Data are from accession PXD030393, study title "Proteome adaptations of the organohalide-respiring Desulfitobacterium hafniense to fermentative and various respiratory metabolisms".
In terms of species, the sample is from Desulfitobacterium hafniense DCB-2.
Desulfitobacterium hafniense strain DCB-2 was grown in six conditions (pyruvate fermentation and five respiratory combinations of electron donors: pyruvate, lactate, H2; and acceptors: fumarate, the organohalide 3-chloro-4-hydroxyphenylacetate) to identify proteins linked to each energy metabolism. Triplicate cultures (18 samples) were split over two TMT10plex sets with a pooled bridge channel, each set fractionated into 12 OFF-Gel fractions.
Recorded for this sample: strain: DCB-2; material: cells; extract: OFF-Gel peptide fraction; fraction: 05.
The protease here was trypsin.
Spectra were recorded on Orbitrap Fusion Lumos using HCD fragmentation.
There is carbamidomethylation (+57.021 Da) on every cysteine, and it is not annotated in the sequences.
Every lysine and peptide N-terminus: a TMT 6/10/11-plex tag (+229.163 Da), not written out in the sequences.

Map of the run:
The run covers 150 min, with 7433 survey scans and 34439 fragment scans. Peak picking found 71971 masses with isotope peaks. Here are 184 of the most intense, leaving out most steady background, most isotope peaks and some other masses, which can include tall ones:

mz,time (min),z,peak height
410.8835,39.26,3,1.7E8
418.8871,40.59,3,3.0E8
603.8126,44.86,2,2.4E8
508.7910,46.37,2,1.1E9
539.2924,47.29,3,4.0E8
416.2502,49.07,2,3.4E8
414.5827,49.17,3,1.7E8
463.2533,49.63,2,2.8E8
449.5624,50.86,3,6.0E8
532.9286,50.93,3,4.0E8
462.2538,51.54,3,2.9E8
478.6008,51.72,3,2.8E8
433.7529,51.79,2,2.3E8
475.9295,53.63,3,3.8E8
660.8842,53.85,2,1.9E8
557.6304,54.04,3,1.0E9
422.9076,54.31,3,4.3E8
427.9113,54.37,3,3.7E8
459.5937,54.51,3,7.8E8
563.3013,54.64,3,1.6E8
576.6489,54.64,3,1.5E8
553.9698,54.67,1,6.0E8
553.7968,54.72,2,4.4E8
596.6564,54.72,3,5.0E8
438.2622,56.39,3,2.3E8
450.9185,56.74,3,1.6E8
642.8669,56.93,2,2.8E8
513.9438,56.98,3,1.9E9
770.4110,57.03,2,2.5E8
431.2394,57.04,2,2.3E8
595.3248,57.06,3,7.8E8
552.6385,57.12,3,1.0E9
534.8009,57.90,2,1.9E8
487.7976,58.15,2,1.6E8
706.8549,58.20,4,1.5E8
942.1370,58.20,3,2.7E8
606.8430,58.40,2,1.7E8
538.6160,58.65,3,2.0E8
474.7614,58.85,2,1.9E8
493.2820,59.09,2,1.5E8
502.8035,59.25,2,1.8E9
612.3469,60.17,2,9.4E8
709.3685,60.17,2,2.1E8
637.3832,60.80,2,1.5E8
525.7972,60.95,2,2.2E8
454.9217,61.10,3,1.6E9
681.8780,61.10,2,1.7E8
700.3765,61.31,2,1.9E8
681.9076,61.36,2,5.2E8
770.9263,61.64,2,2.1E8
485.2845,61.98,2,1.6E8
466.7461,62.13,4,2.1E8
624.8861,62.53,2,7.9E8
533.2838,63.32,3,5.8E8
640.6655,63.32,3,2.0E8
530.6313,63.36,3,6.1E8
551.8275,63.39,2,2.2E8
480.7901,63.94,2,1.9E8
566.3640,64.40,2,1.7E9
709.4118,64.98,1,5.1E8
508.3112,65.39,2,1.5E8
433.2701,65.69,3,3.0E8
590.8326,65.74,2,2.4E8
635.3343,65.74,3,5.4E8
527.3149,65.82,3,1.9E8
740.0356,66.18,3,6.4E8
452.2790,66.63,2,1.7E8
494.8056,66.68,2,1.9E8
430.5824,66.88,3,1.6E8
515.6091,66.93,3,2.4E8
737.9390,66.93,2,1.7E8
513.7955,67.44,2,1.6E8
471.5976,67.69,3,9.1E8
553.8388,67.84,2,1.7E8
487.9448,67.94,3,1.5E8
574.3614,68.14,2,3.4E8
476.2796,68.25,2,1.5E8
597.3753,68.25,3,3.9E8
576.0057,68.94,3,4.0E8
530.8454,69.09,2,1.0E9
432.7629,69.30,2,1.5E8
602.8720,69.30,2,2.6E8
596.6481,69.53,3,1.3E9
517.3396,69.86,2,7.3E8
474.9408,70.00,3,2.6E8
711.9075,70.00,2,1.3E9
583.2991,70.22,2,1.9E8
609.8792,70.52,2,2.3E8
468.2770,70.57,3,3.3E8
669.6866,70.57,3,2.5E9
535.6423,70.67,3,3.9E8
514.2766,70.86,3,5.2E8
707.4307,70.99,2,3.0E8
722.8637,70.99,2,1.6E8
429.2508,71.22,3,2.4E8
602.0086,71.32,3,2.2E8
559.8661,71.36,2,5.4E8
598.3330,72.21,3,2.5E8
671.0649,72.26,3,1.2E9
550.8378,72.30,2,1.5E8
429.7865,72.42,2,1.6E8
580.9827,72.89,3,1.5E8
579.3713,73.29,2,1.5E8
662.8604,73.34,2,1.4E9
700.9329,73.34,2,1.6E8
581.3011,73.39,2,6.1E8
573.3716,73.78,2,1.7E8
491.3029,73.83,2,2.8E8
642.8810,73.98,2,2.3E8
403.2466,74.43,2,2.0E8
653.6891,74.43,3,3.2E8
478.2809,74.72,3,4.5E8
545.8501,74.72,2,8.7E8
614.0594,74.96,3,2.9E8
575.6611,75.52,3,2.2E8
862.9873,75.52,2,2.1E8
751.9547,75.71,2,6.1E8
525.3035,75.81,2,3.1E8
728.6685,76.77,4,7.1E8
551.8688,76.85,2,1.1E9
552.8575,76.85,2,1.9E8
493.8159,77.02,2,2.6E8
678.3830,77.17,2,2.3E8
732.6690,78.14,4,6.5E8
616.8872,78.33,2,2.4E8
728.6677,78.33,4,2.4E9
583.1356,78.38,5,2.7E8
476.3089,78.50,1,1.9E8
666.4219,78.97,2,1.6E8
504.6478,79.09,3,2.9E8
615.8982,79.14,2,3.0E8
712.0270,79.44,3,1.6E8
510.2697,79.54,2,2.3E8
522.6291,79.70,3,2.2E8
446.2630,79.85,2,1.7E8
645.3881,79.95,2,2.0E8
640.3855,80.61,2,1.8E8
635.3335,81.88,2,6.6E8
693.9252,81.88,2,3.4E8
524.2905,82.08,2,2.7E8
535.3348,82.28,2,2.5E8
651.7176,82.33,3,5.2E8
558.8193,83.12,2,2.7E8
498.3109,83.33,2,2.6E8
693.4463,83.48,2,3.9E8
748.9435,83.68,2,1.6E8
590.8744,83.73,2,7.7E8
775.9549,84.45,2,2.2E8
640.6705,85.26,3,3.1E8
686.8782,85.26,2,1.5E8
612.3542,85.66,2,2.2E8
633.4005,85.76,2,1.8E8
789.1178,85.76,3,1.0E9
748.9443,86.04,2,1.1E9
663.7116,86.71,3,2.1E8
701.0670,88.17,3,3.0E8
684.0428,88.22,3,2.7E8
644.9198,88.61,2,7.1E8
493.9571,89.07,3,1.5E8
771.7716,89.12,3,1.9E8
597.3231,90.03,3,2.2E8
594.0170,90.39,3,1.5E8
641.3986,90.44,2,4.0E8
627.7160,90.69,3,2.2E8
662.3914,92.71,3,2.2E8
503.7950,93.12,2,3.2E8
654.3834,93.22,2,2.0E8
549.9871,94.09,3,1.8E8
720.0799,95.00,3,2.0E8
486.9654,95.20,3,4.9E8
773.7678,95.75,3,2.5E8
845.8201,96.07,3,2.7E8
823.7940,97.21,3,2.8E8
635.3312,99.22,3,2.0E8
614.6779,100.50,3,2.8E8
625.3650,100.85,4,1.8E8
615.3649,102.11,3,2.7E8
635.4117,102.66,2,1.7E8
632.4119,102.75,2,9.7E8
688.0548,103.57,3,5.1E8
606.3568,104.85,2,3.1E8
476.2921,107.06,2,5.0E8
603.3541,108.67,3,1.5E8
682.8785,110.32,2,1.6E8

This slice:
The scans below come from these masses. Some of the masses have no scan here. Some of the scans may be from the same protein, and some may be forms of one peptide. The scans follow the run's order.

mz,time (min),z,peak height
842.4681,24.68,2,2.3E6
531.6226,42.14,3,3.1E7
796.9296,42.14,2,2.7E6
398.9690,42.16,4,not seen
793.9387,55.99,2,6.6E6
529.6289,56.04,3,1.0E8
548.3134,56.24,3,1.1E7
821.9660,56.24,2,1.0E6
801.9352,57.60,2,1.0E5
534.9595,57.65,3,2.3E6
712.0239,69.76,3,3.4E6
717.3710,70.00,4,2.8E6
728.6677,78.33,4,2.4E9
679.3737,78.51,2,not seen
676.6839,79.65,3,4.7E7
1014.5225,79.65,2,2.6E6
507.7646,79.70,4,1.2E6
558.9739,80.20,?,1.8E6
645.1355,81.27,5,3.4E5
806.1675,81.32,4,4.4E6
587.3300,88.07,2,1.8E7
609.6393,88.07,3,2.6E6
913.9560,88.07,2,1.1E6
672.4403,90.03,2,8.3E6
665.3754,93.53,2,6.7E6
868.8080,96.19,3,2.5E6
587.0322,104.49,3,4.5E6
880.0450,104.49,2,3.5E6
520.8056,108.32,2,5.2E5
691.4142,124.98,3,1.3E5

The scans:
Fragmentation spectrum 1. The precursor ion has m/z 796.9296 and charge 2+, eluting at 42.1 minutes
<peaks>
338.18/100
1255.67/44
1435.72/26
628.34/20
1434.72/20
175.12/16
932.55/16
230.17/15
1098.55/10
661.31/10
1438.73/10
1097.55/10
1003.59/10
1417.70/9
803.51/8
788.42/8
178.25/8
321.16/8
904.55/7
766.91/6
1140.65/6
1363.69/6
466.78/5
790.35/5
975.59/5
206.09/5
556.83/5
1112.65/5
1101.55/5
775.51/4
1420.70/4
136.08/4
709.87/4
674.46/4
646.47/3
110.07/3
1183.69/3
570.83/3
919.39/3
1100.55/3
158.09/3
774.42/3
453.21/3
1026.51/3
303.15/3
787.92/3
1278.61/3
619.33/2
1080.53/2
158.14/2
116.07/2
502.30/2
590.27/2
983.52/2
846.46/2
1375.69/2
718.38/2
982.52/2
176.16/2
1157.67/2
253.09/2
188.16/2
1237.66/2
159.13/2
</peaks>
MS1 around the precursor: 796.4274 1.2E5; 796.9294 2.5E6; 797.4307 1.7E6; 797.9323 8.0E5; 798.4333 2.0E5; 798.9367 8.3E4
Peptide call: SKEEAHDYR, 0.99
Peak identities: 110.07 -> immonium H; 136.08 -> immonium Y; 158.09 -> y1-NH3; 175.12 -> y1; 230.17 -> whole tag; 253.09 -> int(HD); 321.16 -> y2-NH3; 338.18 -> y2; 453.21 -> y3; 466.78 -> b4++; 502.30 -> b5++; 570.83 -> b6++; 590.27 -> y4; 619.33 -> b7-H2O++; 628.34 -> b7++; 646.47 -> a2; 661.31 -> y5; 674.46 -> b2; 709.87 -> b8++; 775.51 -> a3; 787.92 -> parent-H2O++; 788.42 -> parent-NH3++; 790.35 -> y6; 803.51 -> b3; 904.55 -> a4; 919.39 -> y7; 932.55 -> b4; 975.59 -> a5; 1003.59 -> b5; 1112.65 -> a6; 1140.65 -> b6; 1237.66 -> b7-H2O; 1255.67 -> b7

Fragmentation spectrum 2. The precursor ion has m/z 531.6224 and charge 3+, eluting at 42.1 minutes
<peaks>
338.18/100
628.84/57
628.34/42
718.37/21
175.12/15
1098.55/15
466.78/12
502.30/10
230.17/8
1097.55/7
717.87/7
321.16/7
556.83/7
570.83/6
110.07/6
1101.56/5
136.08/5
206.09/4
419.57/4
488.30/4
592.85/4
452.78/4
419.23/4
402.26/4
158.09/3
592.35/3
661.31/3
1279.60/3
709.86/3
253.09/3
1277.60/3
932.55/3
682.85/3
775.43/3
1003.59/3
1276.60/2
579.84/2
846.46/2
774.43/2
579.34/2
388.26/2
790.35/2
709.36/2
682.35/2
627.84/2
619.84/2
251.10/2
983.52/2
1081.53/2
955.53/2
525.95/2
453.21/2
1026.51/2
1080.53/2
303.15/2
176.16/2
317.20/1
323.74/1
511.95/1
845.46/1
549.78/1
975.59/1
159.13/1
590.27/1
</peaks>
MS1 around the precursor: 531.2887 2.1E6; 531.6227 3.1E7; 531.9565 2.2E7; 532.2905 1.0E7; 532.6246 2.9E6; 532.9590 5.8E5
The same neutral mass as scan 1, at another charge and at about the same time. Recurring here: scan 1's b6++, b7++, y1, y2, y3, y4, y5 and y6.
Peptide call: SKEEAHDYR, 0.99
Peak identities: 110.07 -> immonium H; 136.08 -> immonium Y; 158.09 -> y1-NH3; 175.12 -> y1; 230.17 -> whole tag; 253.09 -> int(HD); 317.20 -> b1; 321.16 -> y2-NH3; 338.18 -> y2; 402.26 -> b3++; 453.21 -> y3; 466.78 -> b4++; 502.30 -> b5++; 525.95 -> parent-NH3+++; 570.83 -> b6++; 590.27 -> y4; 628.34 -> b7++; 628.84 -> b7++ iso1; 661.31 -> y5; 790.35 -> y6; 932.55 -> b4; 975.59 -> a5; 1003.59 -> b5

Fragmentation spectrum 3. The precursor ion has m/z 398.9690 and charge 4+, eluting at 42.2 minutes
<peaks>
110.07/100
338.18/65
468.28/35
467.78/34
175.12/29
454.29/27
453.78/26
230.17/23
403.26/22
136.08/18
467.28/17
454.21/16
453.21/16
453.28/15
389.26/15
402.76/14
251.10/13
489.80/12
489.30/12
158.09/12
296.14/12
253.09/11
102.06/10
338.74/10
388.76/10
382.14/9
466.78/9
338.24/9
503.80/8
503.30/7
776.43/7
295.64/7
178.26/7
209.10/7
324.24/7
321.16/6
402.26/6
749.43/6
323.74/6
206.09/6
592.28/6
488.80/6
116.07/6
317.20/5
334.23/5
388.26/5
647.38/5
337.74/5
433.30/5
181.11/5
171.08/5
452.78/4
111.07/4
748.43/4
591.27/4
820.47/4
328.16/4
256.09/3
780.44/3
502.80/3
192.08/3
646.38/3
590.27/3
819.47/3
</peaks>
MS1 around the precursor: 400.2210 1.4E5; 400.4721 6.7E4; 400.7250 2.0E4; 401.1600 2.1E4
Same neutral mass as scan 2, in a different charge state and at about the same time. Shared peaks include scan 2's b1, b3++, b4++, y1, y2, y3 and y4.
Peptide call: SKEEAHDYR, 0.99
Peak identities: 102.06 -> immonium E; 110.07 -> immonium H; 136.08 -> immonium Y; 158.09 -> y1-NH3; 175.12 -> y1; 230.17 -> whole tag; 295.64 -> y4++; 317.20 -> b1; 321.16 -> y2-NH3; 337.74 -> b2++; 338.18 -> y2; 402.26 -> b3++; 453.21 -> y3; 466.78 -> b4++; 590.27 -> y4

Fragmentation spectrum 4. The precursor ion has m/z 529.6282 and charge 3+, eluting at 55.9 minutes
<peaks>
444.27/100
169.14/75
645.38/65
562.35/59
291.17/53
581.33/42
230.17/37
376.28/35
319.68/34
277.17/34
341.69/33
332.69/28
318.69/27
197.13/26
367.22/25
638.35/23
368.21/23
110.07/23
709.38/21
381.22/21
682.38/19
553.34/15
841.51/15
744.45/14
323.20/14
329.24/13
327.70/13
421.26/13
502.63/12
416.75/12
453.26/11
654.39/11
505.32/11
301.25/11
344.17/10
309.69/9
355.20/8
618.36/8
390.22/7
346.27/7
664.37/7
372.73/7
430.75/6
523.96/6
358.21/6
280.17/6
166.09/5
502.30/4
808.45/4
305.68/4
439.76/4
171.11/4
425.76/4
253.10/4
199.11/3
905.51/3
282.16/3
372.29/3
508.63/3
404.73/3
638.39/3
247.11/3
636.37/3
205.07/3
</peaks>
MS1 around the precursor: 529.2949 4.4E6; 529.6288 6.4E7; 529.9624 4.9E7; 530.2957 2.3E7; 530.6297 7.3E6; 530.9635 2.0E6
Peptide call: VDHTPVM[+15.9949]GEK, 0.99
Peak identities: 110.07 -> immonium H; 169.14 -> int(PV-CO); 171.11 -> int(TP-CO); 197.13 -> int(PV); 199.11 -> int(TP); 205.07 -> int(M[+15.9949]G); 230.17 -> whole tag; 247.11 -> int(VM[+15.9949]); 253.10 -> int(DH); 282.16 -> b3-H2O++; 291.17 -> b3++; 301.25 -> a1; 323.20 -> y4-CH4SO++; 329.24 -> b1; 332.69 -> b4-H2O++; 341.69 -> b4++; 344.17 -> int(PVM[+15.9949]); 355.20 -> y4++; 372.73 -> y5-CH4SO++; 376.28 -> y1; 381.22 -> b5-H2O++; 390.22 -> b5++; 404.73 -> y5++; 421.26 -> y6-CH4SO++; 430.75 -> b6-H2O++; 439.76 -> b6++; 444.27 -> b2; 453.26 -> y6++; 505.32 -> y2; 553.34 -> a3; 562.35 -> y3; 581.33 -> b3; 645.38 -> y4-CH4SO; 654.39 -> a4; 664.37 -> b4-H2O; 682.38 -> b4; 709.38 -> y4; 744.45 -> y5-CH4SO; 808.45 -> y5; 841.51 -> y6-CH4SO; 905.51 -> y6

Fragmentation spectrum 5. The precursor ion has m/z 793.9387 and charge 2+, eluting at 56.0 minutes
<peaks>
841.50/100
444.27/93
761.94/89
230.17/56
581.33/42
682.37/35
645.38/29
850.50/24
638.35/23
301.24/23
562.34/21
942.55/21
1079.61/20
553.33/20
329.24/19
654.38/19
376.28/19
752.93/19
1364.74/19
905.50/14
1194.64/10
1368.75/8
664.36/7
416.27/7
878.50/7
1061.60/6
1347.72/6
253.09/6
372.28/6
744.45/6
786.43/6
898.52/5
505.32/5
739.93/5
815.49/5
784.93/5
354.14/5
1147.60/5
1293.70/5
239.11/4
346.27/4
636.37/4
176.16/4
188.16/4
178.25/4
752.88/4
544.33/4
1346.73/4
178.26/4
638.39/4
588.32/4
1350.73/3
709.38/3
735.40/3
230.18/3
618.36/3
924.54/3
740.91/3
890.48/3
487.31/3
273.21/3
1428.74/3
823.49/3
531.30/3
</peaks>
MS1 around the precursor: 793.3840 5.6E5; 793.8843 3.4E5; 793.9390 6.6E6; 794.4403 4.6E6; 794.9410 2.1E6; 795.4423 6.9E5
Same neutral mass as scan 4, in a different charge state and at about the same time. Shared peaks include scan 4's b2, b3, b4, y1, y2, y3, y4 and y6.
Peptide call: VDHTPVM[+15.9949]GEK, 0.99
Peak identities: 230.17 -> whole tag; 301.24 -> a1; 329.24 -> b1; 354.14 -> int(DHT); 376.28 -> y1; 416.27 -> a2; 444.27 -> b2; 487.31 -> y2-H2O; 505.32 -> y2; 544.33 -> y3-H2O; 553.33 -> a3; 562.34 -> y3; 581.33 -> b3; 645.38 -> y4-CH4SO; 654.38 -> a4; 664.36 -> b4-H2O; 682.37 -> b4; 709.38 -> y4; 744.45 -> y5-CH4SO; 761.94 -> parent-CH4SO++; 784.93 -> parent-H2O++; 841.50 -> y6-CH4SO; 850.50 -> a6; 878.50 -> b6; 905.50 -> y6; 942.55 -> y7-CH4SO; 1079.61 -> y8-CH4SO; 1147.60 -> b9-CH4SO; 1194.64 -> y9-CH4SO

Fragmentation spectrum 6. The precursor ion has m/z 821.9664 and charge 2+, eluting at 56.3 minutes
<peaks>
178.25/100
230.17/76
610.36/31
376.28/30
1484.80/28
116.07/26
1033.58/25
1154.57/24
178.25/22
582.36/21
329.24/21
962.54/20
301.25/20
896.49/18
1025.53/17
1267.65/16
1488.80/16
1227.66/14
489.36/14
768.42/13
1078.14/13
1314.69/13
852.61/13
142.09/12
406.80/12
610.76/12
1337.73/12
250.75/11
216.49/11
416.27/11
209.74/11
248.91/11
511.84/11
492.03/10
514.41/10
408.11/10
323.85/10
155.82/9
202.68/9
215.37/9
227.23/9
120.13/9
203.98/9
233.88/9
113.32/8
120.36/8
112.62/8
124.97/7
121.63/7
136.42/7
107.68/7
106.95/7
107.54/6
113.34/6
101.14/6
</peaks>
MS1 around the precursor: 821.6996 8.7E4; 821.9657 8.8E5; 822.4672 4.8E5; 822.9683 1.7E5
Peptide call: VSGHASQEELK, 0.99
Peak identities: 230.17 -> whole tag; 301.25 -> a1; 329.24 -> b1; 376.28 -> y1; 416.27 -> b2; 489.36 -> y2; 582.36 -> a4; 610.36 -> b4; 768.42 -> b6; 896.49 -> b7; 962.54 -> y6; 1025.53 -> b8; 1033.58 -> y7; 1154.57 -> b9; 1227.66 -> y9; 1267.65 -> b10; 1314.69 -> y10

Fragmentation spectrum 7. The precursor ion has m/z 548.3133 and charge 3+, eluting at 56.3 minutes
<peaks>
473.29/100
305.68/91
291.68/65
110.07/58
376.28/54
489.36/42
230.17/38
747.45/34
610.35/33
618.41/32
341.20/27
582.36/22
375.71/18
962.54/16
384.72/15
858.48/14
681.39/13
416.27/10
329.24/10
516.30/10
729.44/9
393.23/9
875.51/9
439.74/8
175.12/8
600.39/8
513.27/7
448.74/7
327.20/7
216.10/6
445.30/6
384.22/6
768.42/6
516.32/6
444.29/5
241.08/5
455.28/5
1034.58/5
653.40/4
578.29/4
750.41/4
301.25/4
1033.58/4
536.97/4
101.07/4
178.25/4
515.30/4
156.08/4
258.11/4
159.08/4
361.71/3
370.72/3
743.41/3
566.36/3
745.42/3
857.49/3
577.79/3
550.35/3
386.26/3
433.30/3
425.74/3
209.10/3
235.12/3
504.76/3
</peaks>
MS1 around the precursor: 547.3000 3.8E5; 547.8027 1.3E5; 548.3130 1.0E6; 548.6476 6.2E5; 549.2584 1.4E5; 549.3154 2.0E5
Same neutral mass as scan 6, at another charge and at about the same time. Shared peaks include scan 6's b1, b2, b4, b6, y1, y2, y6 and y7.
Peptide call: VSGHASQEELK, 0.99
Peak identities: 101.07 -> immonium Q; 110.07 -> immonium H; 159.08 -> int(AS); 209.10 -> int(HA); 216.10 -> int(SQ); 230.17 -> whole tag; 258.11 -> int(QE); 301.25 -> a1; 305.68 -> b4++; 329.24 -> b1; 341.20 -> b5++; 375.71 -> b6-H2O++; 376.28 -> y1; 384.72 -> b6++; 416.27 -> b2; 439.74 -> b7-H2O++; 445.30 -> a3; 448.74 -> b7++; 455.28 -> b3-H2O; 473.29 -> b3; 489.36 -> y2; 513.27 -> b8++; 577.79 -> b9++; 578.29 -> b9++ iso1; 582.36 -> a4; 600.39 -> y3-H2O; 610.35 -> b4; 618.41 -> y3; 653.40 -> a5; 681.39 -> b5; 729.44 -> y4-H2O; 747.45 -> y4; 750.41 -> b6-H2O; 768.42 -> b6; 857.49 -> y5-H2O; 858.48 -> y5-NH3; 875.51 -> y5; 962.54 -> y6; 1033.58 -> y7; 1034.58 -> y7 iso1

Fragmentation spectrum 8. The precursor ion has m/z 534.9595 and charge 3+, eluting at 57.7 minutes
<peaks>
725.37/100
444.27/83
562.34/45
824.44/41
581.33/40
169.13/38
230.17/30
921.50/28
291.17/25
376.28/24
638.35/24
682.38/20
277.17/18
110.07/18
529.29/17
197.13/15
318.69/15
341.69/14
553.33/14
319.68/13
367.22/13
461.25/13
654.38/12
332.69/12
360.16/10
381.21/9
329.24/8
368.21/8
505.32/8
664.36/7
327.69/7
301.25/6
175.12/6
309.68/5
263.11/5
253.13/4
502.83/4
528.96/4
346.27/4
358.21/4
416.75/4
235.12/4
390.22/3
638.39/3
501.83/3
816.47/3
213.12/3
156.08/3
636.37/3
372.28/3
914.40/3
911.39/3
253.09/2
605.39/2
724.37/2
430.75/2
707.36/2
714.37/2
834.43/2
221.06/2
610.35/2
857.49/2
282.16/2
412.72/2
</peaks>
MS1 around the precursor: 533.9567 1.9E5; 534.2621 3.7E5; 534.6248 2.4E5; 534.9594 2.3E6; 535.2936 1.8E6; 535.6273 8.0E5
Relative to scan 5, the neutral mass is about 15.99 Da heavier. Recurring here: that scan's b1, b2, b3, b4, y1, y2 and y3. Moved by the same mass: scan 5's y4 to 725.37, y6 to 921.50.
Peptide call: VDHTPVM[+31.9898]GEK, 0.90
Peak identities: 110.07 -> immonium H; 169.13 -> int(PV-CO); 197.13 -> int(PV); 221.06 -> int(M[+31.9898]G); 230.17 -> whole tag; 253.09 -> int(DH); 263.11 -> int(VM[+31.9898]); 282.16 -> b3-H2O++; 291.17 -> b3++; 301.25 -> a1; 329.24 -> b1; 332.69 -> b4-H2O++; 341.69 -> b4++; 360.16 -> int(PVM[+31.9898]); 376.28 -> y1; 381.21 -> b5-H2O++; 390.22 -> b5++; 412.72 -> y5++; 430.75 -> b6-H2O++; 444.27 -> b2; 461.25 -> y6++; 505.32 -> y2; 528.96 -> parent-H2O+++; 553.33 -> a3; 562.34 -> y3; 581.33 -> b3; 654.38 -> a4; 664.36 -> b4-H2O; 682.38 -> b4; 707.36 -> y4-H2O; 725.37 -> y4; 824.44 -> y5; 921.50 -> y6

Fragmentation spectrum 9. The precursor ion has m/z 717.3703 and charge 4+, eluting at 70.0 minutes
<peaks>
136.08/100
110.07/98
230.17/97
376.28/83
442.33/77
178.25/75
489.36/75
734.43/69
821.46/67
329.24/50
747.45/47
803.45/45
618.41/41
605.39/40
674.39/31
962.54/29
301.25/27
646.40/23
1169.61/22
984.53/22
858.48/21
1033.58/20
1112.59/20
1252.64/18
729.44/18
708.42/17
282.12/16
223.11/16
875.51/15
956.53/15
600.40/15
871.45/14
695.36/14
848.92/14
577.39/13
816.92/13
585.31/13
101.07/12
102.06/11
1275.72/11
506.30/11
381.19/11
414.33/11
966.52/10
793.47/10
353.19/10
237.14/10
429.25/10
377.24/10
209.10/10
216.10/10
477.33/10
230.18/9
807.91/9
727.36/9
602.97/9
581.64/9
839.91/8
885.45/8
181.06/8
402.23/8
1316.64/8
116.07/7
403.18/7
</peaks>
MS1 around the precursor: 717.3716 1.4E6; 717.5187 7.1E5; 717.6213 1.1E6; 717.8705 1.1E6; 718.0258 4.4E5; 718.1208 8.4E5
Compared with scan 6, this peptide measures about 1223.53 Da heavier. Shared peaks include that scan's b1, y1, y2, y6 and y7.
Peptide call: VIYESYQGM[+15.9949]HVSGHASQEELK, 0.95
Peak identities: 101.07 -> immonium Q; 102.06 -> immonium E; 110.07 -> immonium H; 136.08 -> immonium Y; 209.10 -> int(HA); 216.10 -> int(SQ); 230.17 -> whole tag; 237.14 -> int(HV); 282.12 -> int(SGH); 301.25 -> a1; 329.24 -> b1; 376.28 -> y1; 381.19 -> int(HVSG); 414.33 -> a2; 429.25 -> y5-H2O++; 442.33 -> b2; 489.36 -> y2; 577.39 -> a3; 600.40 -> y3-H2O; 605.39 -> b3; 618.41 -> y3; 727.36 -> b10++; 729.44 -> y4-H2O; 734.43 -> b4; 747.45 -> y4; 793.47 -> a5; 803.45 -> b5-H2O; 821.46 -> b5; 839.91 -> b13-H2O++; 848.92 -> b13++; 858.48 -> y5-NH3; 875.51 -> y5; 956.53 -> a6; 962.54 -> y6; 966.52 -> b6-H2O; 984.53 -> b6; 1033.58 -> y7; 1112.59 -> b7; 1169.61 -> b8; 1252.64 -> b9-CH4SO; 1316.64 -> b9

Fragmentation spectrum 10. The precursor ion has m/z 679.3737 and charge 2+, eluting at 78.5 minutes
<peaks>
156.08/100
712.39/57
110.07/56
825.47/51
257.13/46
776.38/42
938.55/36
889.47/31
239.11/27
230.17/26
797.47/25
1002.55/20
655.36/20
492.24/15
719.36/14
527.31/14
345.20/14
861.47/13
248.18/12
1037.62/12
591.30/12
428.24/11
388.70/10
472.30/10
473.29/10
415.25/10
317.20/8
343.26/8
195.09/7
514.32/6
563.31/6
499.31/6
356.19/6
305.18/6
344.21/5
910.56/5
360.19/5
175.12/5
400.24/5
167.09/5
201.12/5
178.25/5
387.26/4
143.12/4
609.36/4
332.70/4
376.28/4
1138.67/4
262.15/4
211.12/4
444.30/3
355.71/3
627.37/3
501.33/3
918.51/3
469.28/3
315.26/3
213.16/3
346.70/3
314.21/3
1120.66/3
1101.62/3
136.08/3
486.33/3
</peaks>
Peptide call: DM[+15.9949]VQGILVTH, 0.99
Peak identities: 110.07 -> immonium H; 156.08 -> y1; 201.12 -> int(VT); 213.16 -> int(LV); 230.17 -> whole tag; 239.11 -> y2-H2O; 257.13 -> y2; 314.21 -> int(LVT); 317.20 -> a1; 345.20 -> b1; 356.19 -> y3; 428.24 -> b2-CH4SO; 469.28 -> y4; 492.24 -> b2; 527.31 -> b3-CH4SO; 563.31 -> a3; 591.30 -> b3; 655.36 -> b4-CH4SO; 712.39 -> b5-CH4SO; 719.36 -> b4; 776.38 -> b5; 825.47 -> b6-CH4SO; 861.47 -> a6; 889.47 -> b6; 938.55 -> b7-CH4SO; 1002.55 -> b7; 1037.62 -> b8-CH4SO; 1101.62 -> b8; 1138.67 -> b9-CH4SO

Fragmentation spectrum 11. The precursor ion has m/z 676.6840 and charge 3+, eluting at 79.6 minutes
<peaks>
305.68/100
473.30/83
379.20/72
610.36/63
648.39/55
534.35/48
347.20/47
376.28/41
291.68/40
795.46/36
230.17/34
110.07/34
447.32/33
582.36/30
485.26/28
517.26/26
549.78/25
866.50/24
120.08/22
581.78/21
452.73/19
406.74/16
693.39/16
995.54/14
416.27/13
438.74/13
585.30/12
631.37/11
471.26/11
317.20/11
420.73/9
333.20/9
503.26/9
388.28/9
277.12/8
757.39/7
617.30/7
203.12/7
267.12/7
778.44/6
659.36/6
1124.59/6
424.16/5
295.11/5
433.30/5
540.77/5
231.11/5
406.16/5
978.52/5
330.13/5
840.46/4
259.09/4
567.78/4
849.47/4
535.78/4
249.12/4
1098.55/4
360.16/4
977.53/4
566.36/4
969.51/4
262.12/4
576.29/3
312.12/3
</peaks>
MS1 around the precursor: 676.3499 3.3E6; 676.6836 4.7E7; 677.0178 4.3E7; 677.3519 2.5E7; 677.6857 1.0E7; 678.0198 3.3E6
Peptide call: SVGHM[+15.9949]FEEAFNSAK, 0.99
Peak identities: 110.07 -> immonium H; 120.08 -> immonium F; 230.17 -> whole tag; 249.12 -> int(FE-CO); 259.09 -> int(EE); 262.12 -> int(FN); 267.12 -> int(M[+15.9949]F-CO); 277.12 -> int(FE); 295.11 -> int(M[+15.9949]F); 305.68 -> b4++; 312.12 -> int(EEA-H2O); 317.20 -> b1; 330.13 -> int(EEA); 376.28 -> y1; 379.20 -> b5++; 388.28 -> a2; 406.16 -> int(FEE); 416.27 -> b2; 424.16 -> int(M[+15.9949]FE); 447.32 -> y2; 452.73 -> b6++; 473.30 -> b3; 517.26 -> b7++; 534.35 -> y3; 581.78 -> b8++; 582.36 -> a4; 610.36 -> b4; 617.30 -> b9++; 631.37 -> y4-NH3; 648.39 -> y4; 693.39 -> b5-CH4SO; 757.39 -> b5; 778.44 -> y5-NH3; 795.46 -> y5; 840.46 -> b6-CH4SO; 849.47 -> y6-NH3; 866.50 -> y6; 969.51 -> b7-CH4SO; 977.53 -> y7-H2O; 978.52 -> y7-NH3; 995.54 -> y7; 1098.55 -> b8-CH4SO; 1124.59 -> y8

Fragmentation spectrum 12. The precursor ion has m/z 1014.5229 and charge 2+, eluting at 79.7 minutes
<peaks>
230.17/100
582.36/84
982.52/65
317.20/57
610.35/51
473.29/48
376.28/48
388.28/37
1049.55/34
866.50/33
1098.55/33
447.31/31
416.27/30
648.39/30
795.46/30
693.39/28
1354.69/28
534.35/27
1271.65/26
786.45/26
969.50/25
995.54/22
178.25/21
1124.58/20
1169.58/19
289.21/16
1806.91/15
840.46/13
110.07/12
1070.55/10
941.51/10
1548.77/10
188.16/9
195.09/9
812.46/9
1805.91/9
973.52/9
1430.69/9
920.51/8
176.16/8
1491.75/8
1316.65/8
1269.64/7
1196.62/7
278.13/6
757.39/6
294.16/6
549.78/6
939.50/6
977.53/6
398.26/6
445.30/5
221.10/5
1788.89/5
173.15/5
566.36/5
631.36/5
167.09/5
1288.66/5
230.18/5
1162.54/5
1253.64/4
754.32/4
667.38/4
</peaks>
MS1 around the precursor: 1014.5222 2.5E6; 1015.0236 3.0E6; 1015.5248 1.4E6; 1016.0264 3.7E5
The same neutral mass as scan 11, in a different charge state and at about the same time. Recurring here: that scan's y1, y2, y3, y4, y5, y6, y7 and y8.
Peptide call: SVGHM[+15.9949]FEEAFNSAK, 0.99
Peak identities: 110.07 -> immonium H; 167.09 -> int(GH-CO); 195.09 -> int(GH); 230.17 -> whole tag; 289.21 -> a1; 294.16 -> int(VGH); 317.20 -> b1; 376.28 -> y1; 388.28 -> a2; 398.26 -> b2-H2O; 416.27 -> b2; 445.30 -> a3; 447.31 -> y2; 473.29 -> b3; 534.35 -> y3; 582.36 -> a4; 610.35 -> b4; 631.36 -> y4-NH3; 648.39 -> y4; 693.39 -> b5-CH4SO; 757.39 -> b5; 795.46 -> y5; 840.46 -> b6-CH4SO; 866.50 -> y6; 969.50 -> b7-CH4SO; 977.53 -> y7-H2O; 982.52 -> parent-CH4SO++; 995.54 -> y7; 1098.55 -> b8-CH4SO; 1124.58 -> y8; 1162.54 -> b8; 1169.58 -> b9-CH4SO; 1253.64 -> y9-H2O; 1271.65 -> y9; 1316.65 -> b10-CH4SO; 1354.69 -> y10-CH4SO; 1430.69 -> b11-CH4SO; 1491.75 -> y11-CH4SO; 1548.77 -> y12-CH4SO

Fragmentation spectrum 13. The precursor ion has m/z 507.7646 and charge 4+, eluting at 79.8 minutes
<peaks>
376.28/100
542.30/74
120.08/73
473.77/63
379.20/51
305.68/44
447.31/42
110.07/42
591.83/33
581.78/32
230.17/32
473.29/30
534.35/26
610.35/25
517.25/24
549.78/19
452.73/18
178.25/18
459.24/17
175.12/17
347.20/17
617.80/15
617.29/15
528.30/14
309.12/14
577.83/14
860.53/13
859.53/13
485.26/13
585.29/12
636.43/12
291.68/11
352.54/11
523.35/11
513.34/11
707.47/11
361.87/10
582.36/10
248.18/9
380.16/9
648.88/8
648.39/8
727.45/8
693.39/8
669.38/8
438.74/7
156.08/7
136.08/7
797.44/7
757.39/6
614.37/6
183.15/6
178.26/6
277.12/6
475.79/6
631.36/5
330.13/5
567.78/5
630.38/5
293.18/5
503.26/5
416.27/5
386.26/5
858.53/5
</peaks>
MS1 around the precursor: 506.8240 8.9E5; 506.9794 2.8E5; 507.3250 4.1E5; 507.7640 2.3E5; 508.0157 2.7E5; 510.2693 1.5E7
Same neutral mass as scan 11, at another charge and at about the same time. Shared peaks include scan 11's b6++, b7++, b8++, b9++, y1, y2, y3 and y4.
Peptide call: SVGHM[+15.9949]FEEAFNSAK, 0.99
Peak identities: 110.07 -> immonium H; 120.08 -> immonium F; 230.17 -> whole tag; 277.12 -> int(FE); 305.68 -> b4++; 330.13 -> int(EEA); 376.28 -> y1; 379.20 -> b5++; 416.27 -> b2; 447.31 -> y2; 452.73 -> b6++; 473.29 -> b3; 503.26 -> parent-H2O++++; 517.25 -> b7++; 534.35 -> y3; 581.78 -> b8++; 582.36 -> a4; 610.35 -> b4; 617.29 -> b9++; 617.80 -> b9++ iso1; 630.38 -> y4-H2O; 631.36 -> y4-NH3; 648.39 -> y4; 693.39 -> b5-CH4SO; 757.39 -> b5

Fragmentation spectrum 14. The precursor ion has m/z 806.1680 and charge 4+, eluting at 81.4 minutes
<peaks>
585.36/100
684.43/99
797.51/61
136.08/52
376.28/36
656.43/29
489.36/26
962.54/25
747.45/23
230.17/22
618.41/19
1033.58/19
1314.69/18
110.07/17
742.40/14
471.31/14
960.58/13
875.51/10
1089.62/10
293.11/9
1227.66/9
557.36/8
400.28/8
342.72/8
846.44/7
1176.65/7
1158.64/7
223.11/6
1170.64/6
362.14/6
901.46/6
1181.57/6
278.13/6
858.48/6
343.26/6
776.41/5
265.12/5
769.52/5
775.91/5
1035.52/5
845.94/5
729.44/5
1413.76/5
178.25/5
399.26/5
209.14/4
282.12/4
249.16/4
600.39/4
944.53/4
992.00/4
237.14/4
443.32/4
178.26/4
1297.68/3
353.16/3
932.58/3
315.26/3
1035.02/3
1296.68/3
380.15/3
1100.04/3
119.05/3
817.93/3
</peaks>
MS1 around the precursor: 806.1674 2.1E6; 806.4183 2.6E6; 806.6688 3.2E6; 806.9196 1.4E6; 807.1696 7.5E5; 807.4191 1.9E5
Compared with scan 9, this peptide measures about 355.19 Da heavier. Shared peaks include that scan's y1, y2, y3, y4, y5, y6 and y7. Moved by the same mass: scan 9's b1 to 684.43 (b5 here), b2 to 797.51 (b6 here), b3 to 960.58 (b7 here), b4 to 1089.62 (b8 here), b5 to 1176.65 (b9 here).
Peptide call: LGANVIYESYQGM[+15.9949]HVSGHASQEELK, 0.99
Peak identities: 110.07 -> immonium H; 136.08 -> immonium Y; 209.14 -> int(HV-CO); 230.17 -> whole tag; 237.14 -> int(HV); 265.12 -> int(YE-CO); 282.12 -> int(SGH); 293.11 -> int(YE); 315.26 -> a1; 343.26 -> b1; 353.16 -> int(SGHA); 362.14 -> int(YES-H2O); 376.28 -> y1; 380.15 -> int(YES); 400.28 -> b2; 443.32 -> a3; 471.31 -> b3; 489.36 -> y2; 557.36 -> a4; 585.36 -> b4; 600.39 -> y3-H2O; 618.41 -> y3; 656.43 -> a5; 684.43 -> b5; 729.44 -> y4-H2O; 747.45 -> y4; 769.52 -> a6; 775.91 -> y12++; 776.41 -> y12++ iso1; 797.51 -> b6; 858.48 -> y5-NH3; 875.51 -> y5; 932.58 -> a7; 944.53 -> y6-H2O; 960.58 -> b7; 962.54 -> y6; 1033.58 -> y7; 1089.62 -> b8; 1158.64 -> b9-H2O; 1170.64 -> y8; 1176.65 -> b9; 1227.66 -> y9; 1296.68 -> y10-H2O; 1297.68 -> y10-H2O iso1; 1314.69 -> y10; 1413.76 -> y11

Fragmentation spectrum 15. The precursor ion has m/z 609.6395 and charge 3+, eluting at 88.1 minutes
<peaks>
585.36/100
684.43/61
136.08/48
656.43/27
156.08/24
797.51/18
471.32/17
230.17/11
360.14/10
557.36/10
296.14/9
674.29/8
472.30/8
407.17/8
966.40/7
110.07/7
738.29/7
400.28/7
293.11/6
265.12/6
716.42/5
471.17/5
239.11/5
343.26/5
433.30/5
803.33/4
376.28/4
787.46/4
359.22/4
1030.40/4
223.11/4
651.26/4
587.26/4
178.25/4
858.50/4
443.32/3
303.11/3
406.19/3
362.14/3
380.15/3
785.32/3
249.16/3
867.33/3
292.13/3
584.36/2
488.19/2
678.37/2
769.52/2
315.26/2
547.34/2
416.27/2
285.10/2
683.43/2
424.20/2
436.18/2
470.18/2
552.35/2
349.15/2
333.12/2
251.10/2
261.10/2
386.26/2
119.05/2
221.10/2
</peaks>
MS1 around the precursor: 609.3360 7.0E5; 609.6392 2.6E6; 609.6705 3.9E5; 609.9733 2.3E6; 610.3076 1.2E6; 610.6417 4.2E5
Compared with scan 14, the neutral mass is about 1394.75 Da lighter. Recurring here: that scan's b1, b2, b3, b4, b5 and b6.
Peptide call: LGANVIYESYQGM[+15.9949]H, 0.99
Peak identities: 110.07 -> immonium H; 136.08 -> immonium Y; 156.08 -> y1; 223.11 -> int(SY-CO); 230.17 -> whole tag; 239.11 -> y2-CH4SO; 251.10 -> int(SY); 265.12 -> int(YE-CO); 285.10 -> y2-H2O; 292.13 -> int(YQ); 293.11 -> int(YE); 296.14 -> y3-CH4SO; 303.11 -> y2; 315.26 -> a1; 333.12 -> int(QGM[+15.9949]); 343.26 -> b1; 349.15 -> int(YQG); 360.14 -> y3; 362.14 -> int(YES-H2O); 380.15 -> int(YES); 400.28 -> b2; 424.20 -> y4-CH4SO; 436.18 -> int(SYQG); 443.32 -> a3; 470.18 -> y4-H2O; 471.17 -> y4-NH3; 471.32 -> b3; 488.19 -> y4; 557.36 -> a4; 585.36 -> b4; 587.26 -> y5-CH4SO; 651.26 -> y5; 656.43 -> a5; 674.29 -> y6-CH4SO; 684.43 -> b5; 738.29 -> y6; 769.52 -> a6; 797.51 -> b6; 803.33 -> y7-CH4SO; 867.33 -> y7; 966.40 -> y8-CH4SO; 1030.40 -> y8

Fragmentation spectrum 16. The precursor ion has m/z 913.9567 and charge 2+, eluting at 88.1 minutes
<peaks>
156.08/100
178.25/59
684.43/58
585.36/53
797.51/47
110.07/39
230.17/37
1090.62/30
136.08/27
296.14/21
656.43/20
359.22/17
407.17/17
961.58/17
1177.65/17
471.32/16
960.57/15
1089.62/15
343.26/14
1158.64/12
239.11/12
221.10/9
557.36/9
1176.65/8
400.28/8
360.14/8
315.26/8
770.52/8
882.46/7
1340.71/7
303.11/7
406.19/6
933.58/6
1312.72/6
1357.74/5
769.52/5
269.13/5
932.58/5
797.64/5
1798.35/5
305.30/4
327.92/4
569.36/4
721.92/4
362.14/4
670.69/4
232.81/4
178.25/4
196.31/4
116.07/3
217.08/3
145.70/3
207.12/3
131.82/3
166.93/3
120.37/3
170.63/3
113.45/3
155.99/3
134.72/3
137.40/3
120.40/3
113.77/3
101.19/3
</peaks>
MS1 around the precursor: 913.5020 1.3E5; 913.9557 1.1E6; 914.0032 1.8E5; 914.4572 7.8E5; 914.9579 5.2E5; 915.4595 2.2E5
The same neutral mass as scan 15, at another charge and at about the same time. Shared peaks include scan 15's b2, b3, b4, b5, b6, y1, y2 and y3.
Peptide call: LGANVIYESYQGM[+15.9949]H, 0.99
Peak identities: 110.07 -> immonium H; 136.08 -> immonium Y; 156.08 -> y1; 230.17 -> whole tag; 239.11 -> y2-CH4SO; 296.14 -> y3-CH4SO; 303.11 -> y2; 315.26 -> a1; 343.26 -> b1; 360.14 -> y3; 400.28 -> b2; 471.32 -> b3; 557.36 -> a4; 585.36 -> b4; 656.43 -> a5; 684.43 -> b5; 769.52 -> a6; 797.51 -> b6; 932.58 -> a7; 960.57 -> b7; 961.58 -> b7 iso1; 1089.62 -> b8; 1158.64 -> b9-H2O; 1176.65 -> b9

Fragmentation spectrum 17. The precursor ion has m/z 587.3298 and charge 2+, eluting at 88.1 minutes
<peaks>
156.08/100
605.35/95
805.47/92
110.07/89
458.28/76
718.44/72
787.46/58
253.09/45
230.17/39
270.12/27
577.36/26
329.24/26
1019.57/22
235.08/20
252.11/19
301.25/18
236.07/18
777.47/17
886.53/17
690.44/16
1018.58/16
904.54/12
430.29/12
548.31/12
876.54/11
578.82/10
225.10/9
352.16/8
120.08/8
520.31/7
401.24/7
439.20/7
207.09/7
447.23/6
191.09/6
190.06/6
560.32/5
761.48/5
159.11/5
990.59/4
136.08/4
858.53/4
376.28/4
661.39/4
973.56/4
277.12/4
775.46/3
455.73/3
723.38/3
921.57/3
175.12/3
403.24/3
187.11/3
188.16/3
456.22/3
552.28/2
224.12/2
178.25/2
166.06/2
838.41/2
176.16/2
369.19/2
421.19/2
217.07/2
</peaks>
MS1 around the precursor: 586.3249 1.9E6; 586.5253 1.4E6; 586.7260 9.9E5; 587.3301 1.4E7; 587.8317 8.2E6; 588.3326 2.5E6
Peptide call: VEFLSVNH, 0.99
Peak identities: 110.07 -> immonium H; 120.08 -> immonium F; 156.08 -> y1; 159.11 -> int(SV-CO); 187.11 -> int(SV); 230.17 -> whole tag; 252.11 -> y2-H2O; 253.09 -> y2-NH3; 270.12 -> y2; 277.12 -> int(EF); 301.25 -> a1; 329.24 -> b1; 352.16 -> y3-NH3; 369.19 -> y3; 430.29 -> a2; 439.20 -> y4-NH3; 456.22 -> y4; 458.28 -> b2; 552.28 -> y5-NH3; 577.36 -> a3; 578.82 -> parent-NH3++; 605.35 -> b3; 690.44 -> a4; 718.44 -> b4; 777.47 -> a5; 787.46 -> b5-H2O; 805.47 -> b5; 876.54 -> a6; 886.53 -> b6-H2O; 904.54 -> b6; 990.59 -> a7; 1018.58 -> b7

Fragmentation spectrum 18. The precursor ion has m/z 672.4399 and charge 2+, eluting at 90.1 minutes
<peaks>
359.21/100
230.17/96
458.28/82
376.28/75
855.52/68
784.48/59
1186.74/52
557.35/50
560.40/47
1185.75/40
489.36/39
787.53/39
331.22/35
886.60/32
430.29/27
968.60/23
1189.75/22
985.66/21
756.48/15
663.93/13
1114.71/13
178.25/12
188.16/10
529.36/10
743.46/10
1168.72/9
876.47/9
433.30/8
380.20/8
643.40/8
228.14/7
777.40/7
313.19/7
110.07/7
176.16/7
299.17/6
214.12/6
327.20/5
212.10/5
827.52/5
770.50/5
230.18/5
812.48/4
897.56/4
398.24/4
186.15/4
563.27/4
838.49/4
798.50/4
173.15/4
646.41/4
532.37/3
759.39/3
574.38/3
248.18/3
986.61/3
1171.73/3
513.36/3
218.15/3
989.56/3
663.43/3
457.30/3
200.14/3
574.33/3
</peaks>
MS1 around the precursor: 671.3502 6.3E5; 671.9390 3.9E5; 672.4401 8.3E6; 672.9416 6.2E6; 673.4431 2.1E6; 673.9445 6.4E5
Peptide call: EVVNLAIK, 0.99
Peak identities: 200.14 -> int(NL-CO); 214.12 -> int(VN); 228.14 -> int(NL); 230.17 -> whole tag; 299.17 -> int(NLA); 313.19 -> int(VVN); 327.20 -> int(VNL); 331.22 -> a1; 359.21 -> b1; 376.28 -> y1; 398.24 -> int(VNLA); 430.29 -> a2; 458.28 -> b2; 489.36 -> y2; 529.36 -> a3; 557.35 -> b3; 560.40 -> y3; 663.43 -> parent-H2O++; 663.93 -> parent-NH3++; 756.48 -> a5; 770.50 -> y5-NH3; 784.48 -> b5; 787.53 -> y5; 827.52 -> a6; 838.49 -> b6-NH3; 855.52 -> b6; 886.60 -> y6; 968.60 -> b7; 985.66 -> y7

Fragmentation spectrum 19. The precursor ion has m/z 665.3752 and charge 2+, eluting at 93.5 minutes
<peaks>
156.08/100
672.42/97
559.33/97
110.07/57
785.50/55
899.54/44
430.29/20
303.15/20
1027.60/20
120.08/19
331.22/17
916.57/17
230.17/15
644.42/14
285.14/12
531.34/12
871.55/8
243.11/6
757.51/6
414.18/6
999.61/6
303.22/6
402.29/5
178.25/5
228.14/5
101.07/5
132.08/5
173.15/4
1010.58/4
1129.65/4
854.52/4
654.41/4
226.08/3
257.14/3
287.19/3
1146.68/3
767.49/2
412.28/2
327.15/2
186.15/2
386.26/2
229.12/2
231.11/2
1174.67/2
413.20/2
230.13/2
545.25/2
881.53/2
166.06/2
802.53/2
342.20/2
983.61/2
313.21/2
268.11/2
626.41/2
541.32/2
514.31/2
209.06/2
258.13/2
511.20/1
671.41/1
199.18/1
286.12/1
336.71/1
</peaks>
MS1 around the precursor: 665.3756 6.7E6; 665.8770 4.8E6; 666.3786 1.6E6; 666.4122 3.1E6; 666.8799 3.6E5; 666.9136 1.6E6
Peptide call: TVELLNQFH, 0.99
Peak identities: 101.07 -> immonium Q; 110.07 -> immonium H; 120.08 -> immonium F; 156.08 -> y1; 228.14 -> int(LN); 229.12 -> int(VE); 230.17 -> whole tag; 243.11 -> int(NQ); 285.14 -> y2-H2O; 303.15 -> y2; 303.22 -> a1; 331.22 -> b1; 342.20 -> int(VEL); 402.29 -> a2; 412.28 -> b2-H2O; 413.20 -> y3-H2O; 414.18 -> y3-NH3; 430.29 -> b2; 531.34 -> a3; 541.32 -> b3-H2O; 545.25 -> y4; 559.33 -> b3; 644.42 -> a4; 654.41 -> b4-H2O; 672.42 -> b4; 757.51 -> a5; 767.49 -> b5-H2O; 785.50 -> b5; 871.55 -> a6; 881.53 -> b6-H2O; 899.54 -> b6; 999.61 -> a7; 1010.58 -> b7-NH3; 1027.60 -> b7; 1146.68 -> a8; 1174.67 -> b8

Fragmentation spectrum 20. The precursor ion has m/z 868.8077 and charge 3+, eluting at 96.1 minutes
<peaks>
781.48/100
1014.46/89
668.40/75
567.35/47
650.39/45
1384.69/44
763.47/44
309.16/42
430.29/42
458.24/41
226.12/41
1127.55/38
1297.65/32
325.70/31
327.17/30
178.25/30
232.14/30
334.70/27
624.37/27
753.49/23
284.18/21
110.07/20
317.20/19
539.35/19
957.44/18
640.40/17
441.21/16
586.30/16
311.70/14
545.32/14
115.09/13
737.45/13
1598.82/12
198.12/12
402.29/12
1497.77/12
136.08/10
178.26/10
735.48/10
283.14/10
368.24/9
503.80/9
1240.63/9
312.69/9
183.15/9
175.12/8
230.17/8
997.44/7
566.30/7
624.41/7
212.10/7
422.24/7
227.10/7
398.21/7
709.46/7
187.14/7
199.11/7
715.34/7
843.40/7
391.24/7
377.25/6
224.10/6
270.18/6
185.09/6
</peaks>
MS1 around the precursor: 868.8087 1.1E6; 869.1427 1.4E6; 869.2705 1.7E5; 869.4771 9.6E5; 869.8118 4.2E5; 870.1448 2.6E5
Peptide call: SLHTIPQTLSGLIGNQEQPEGR, 0.99
Peak identities: 110.07 -> immonium H; 175.12 -> y1; 198.12 -> int(PQ-CO); 199.11 -> int(PE-CO); 226.12 -> int(PQ); 227.10 -> int(PE); 230.17 -> whole tag; 232.14 -> y2; 284.18 -> b3++; 309.16 -> int(PQT-H2O); 317.20 -> b1; 325.70 -> b4-H2O++; 327.17 -> int(PQT); 334.70 -> b4++; 391.24 -> b5++; 402.29 -> a2; 430.29 -> b2; 441.21 -> y4-NH3; 458.24 -> y4; 503.80 -> b7++; 539.35 -> a3; 545.32 -> b8-H2O++; 567.35 -> b3; 586.30 -> y5; 640.40 -> a4; 650.39 -> b4-H2O; 668.40 -> b4; 715.34 -> y6; 753.49 -> a5; 763.47 -> b5-H2O; 781.48 -> b5; 843.40 -> y7; 957.44 -> y8; 997.44 -> y9-NH3; 1014.46 -> y9; 1127.55 -> y10; 1240.63 -> y11; 1297.65 -> y12; 1384.69 -> y13; 1497.77 -> y14; 1598.82 -> y15

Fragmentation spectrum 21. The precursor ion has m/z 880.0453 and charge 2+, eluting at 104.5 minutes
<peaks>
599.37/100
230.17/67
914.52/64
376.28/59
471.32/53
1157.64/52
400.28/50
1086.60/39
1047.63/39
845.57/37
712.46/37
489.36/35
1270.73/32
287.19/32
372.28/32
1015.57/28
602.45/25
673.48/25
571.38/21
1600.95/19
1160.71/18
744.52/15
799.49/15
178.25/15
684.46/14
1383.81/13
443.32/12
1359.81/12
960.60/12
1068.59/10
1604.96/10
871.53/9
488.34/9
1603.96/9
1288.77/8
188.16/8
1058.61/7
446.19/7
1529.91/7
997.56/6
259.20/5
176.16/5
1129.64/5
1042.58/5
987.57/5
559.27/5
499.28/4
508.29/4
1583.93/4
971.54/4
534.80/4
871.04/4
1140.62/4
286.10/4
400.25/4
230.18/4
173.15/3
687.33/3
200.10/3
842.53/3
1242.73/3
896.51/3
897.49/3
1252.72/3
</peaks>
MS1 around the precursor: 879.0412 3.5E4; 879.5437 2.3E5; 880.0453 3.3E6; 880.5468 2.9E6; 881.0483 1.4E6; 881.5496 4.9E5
Peptide call: GLAQISDTAALLK, 0.99
Peak identities: 200.10 -> int(AQ); 230.17 -> whole tag; 259.20 -> a1; 287.19 -> b1; 372.28 -> a2; 376.28 -> y1; 400.28 -> b2; 443.32 -> a3; 471.32 -> b3; 489.36 -> y2; 571.38 -> a4; 599.37 -> b4; 602.45 -> y3; 673.48 -> y4; 684.46 -> a5; 712.46 -> b5; 744.52 -> y5; 799.49 -> b6; 845.57 -> y6; 871.04 -> parent-H2O++; 871.53 -> parent-NH3++; 896.51 -> b7-H2O; 897.49 -> b7-NH3; 914.52 -> b7; 960.60 -> y7; 987.57 -> a8; 997.56 -> b8-H2O; 1015.57 -> b8; 1047.63 -> y8; 1058.61 -> a9; 1068.59 -> b9-H2O; 1086.60 -> b9; 1129.64 -> a10; 1140.62 -> b10-NH3; 1157.64 -> b10; 1160.71 -> y9; 1242.73 -> a11; 1252.72 -> b11-H2O; 1270.73 -> b11; 1288.77 -> y10; 1359.81 -> y11; 1383.81 -> b12

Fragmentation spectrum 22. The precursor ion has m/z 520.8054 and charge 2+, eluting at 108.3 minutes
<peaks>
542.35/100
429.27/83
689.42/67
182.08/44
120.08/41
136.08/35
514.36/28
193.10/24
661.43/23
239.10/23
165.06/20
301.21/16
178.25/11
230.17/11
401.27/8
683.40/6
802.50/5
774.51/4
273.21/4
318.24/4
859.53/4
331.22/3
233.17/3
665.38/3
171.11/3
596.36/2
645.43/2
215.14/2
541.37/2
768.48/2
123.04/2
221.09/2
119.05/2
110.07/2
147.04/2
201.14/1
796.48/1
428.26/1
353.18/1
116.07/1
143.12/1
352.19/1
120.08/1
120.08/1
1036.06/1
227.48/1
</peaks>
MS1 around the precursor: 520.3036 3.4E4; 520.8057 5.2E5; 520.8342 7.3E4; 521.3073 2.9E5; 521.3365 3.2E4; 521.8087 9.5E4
Peptide call: AQLFIGY, 0.99
Peak identities: 120.08 -> immonium F; 136.08 -> immonium Y; 143.12 -> int(IG-CO); 171.11 -> int(IG); 182.08 -> y1; 221.09 -> y2-H2O; 230.17 -> whole tag; 239.10 -> y2; 273.21 -> a1; 301.21 -> b1; 352.19 -> y3; 401.27 -> a2; 429.27 -> b2; 514.36 -> a3; 542.35 -> b3; 661.43 -> a4; 689.42 -> b4; 774.51 -> a5; 802.50 -> b5; 859.53 -> b6

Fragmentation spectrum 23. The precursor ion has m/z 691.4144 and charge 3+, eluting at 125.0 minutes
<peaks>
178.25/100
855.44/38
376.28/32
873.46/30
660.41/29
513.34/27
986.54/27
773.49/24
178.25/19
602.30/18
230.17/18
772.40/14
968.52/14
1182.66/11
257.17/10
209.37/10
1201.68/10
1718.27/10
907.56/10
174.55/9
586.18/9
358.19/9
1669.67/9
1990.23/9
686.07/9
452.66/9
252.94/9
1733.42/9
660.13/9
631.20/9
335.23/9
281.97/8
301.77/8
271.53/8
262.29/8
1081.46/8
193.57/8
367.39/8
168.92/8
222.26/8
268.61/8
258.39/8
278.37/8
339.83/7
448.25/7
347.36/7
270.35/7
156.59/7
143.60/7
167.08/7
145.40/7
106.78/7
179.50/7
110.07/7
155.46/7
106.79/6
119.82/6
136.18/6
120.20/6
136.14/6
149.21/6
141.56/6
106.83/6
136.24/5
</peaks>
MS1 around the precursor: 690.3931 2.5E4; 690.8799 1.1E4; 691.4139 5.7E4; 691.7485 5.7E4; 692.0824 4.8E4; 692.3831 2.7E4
Peptide call: QEDIGTLLTVLFHK, 0.99
Peak identities: 110.07 -> immonium H; 230.17 -> whole tag; 257.17 -> y2++; 376.28 -> y1; 513.34 -> y2; 602.30 -> b3; 660.41 -> y3; 772.40 -> b5; 773.49 -> y4; 855.44 -> b6-H2O; 873.46 -> b6; 968.52 -> b7-H2O; 986.54 -> b7; 1182.66 -> b9-H2O

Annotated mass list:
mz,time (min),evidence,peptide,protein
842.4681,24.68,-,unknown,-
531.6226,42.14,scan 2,SKEEAHDYR,gatB
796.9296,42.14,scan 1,SKEEAHDYR,gatB
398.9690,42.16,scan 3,SKEEAHDYR,gatB
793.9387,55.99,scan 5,VDHTPVM[+15.9949]GEK,rnj
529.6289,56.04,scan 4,VDHTPVM[+15.9949]GEK,rnj
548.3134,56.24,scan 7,VSGHASQEELK,rnj
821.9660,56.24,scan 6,VSGHASQEELK,rnj
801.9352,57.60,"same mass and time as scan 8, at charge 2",VDHTPVM[+31.9898]GEK,rnj
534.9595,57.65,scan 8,VDHTPVM[+31.9898]GEK,rnj
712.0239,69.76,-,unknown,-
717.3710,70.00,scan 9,VIYESYQGM[+15.9949]HVSGHASQEELK,rnj
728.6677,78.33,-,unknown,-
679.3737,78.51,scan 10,DM[+15.9949]VQGILVTH,rnj
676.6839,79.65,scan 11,SVGHM[+15.9949]FEEAFNSAK,rnj
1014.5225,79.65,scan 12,SVGHM[+15.9949]FEEAFNSAK,rnj
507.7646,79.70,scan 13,SVGHM[+15.9949]FEEAFNSAK,rnj
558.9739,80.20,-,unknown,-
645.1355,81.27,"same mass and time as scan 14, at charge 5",LGANVIYESYQGM[+15.9949]HVSGHASQEELK,rnj
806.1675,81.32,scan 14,LGANVIYESYQGM[+15.9949]HVSGHASQEELK,rnj
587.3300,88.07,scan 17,VEFLSVNH,rnj
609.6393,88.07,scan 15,LGANVIYESYQGM[+15.9949]H,rnj
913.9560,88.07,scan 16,LGANVIYESYQGM[+15.9949]H,rnj
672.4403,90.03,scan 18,EVVNLAIK,gatB
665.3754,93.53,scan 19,TVELLNQFH,"Chain A, iron Centre cytochrome c protein (B8G2D7)"
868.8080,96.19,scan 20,SLHTIPQTLSGLIGNQEQPEGR,Uncharacterized protein (B8FSK7)
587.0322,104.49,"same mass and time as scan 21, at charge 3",GLAQISDTAALLK,gatB
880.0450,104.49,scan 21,GLAQISDTAALLK,gatB
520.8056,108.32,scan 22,AQLFIGY,Uncharacterized protein (B8FSK7)
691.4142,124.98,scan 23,QEDIGTLLTVLFHK,Uncharacterized protein (B8FSK7)

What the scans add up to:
- Scans 1, 2, 3, 18 and 21: 3 peptides of Aspartyl/glutamyl-tRNA(Asn/Gln) amidotransferase subunit B (gatB, B8FP47). These scans cover residues 58-65, 270-278 and 417-429 of its 484 residues.
- Scans 4, 5, 6, 7, 8, 9, 10, 11, 12, 13, 14, 15, 16 and 17: 8 peptides of Ribonuclease J (rnj, B8FQY7). These scans cover residues 63-72, 132-139, 164-173, 208-221 and 349-373 of its 554 residues.
- Scans 20, 22 and 23: 3 peptides of Uncharacterized protein (Dhaf_2184, B8FSK7). These scans cover residues 128-149, 184-197 and 673-679 of its 709 residues.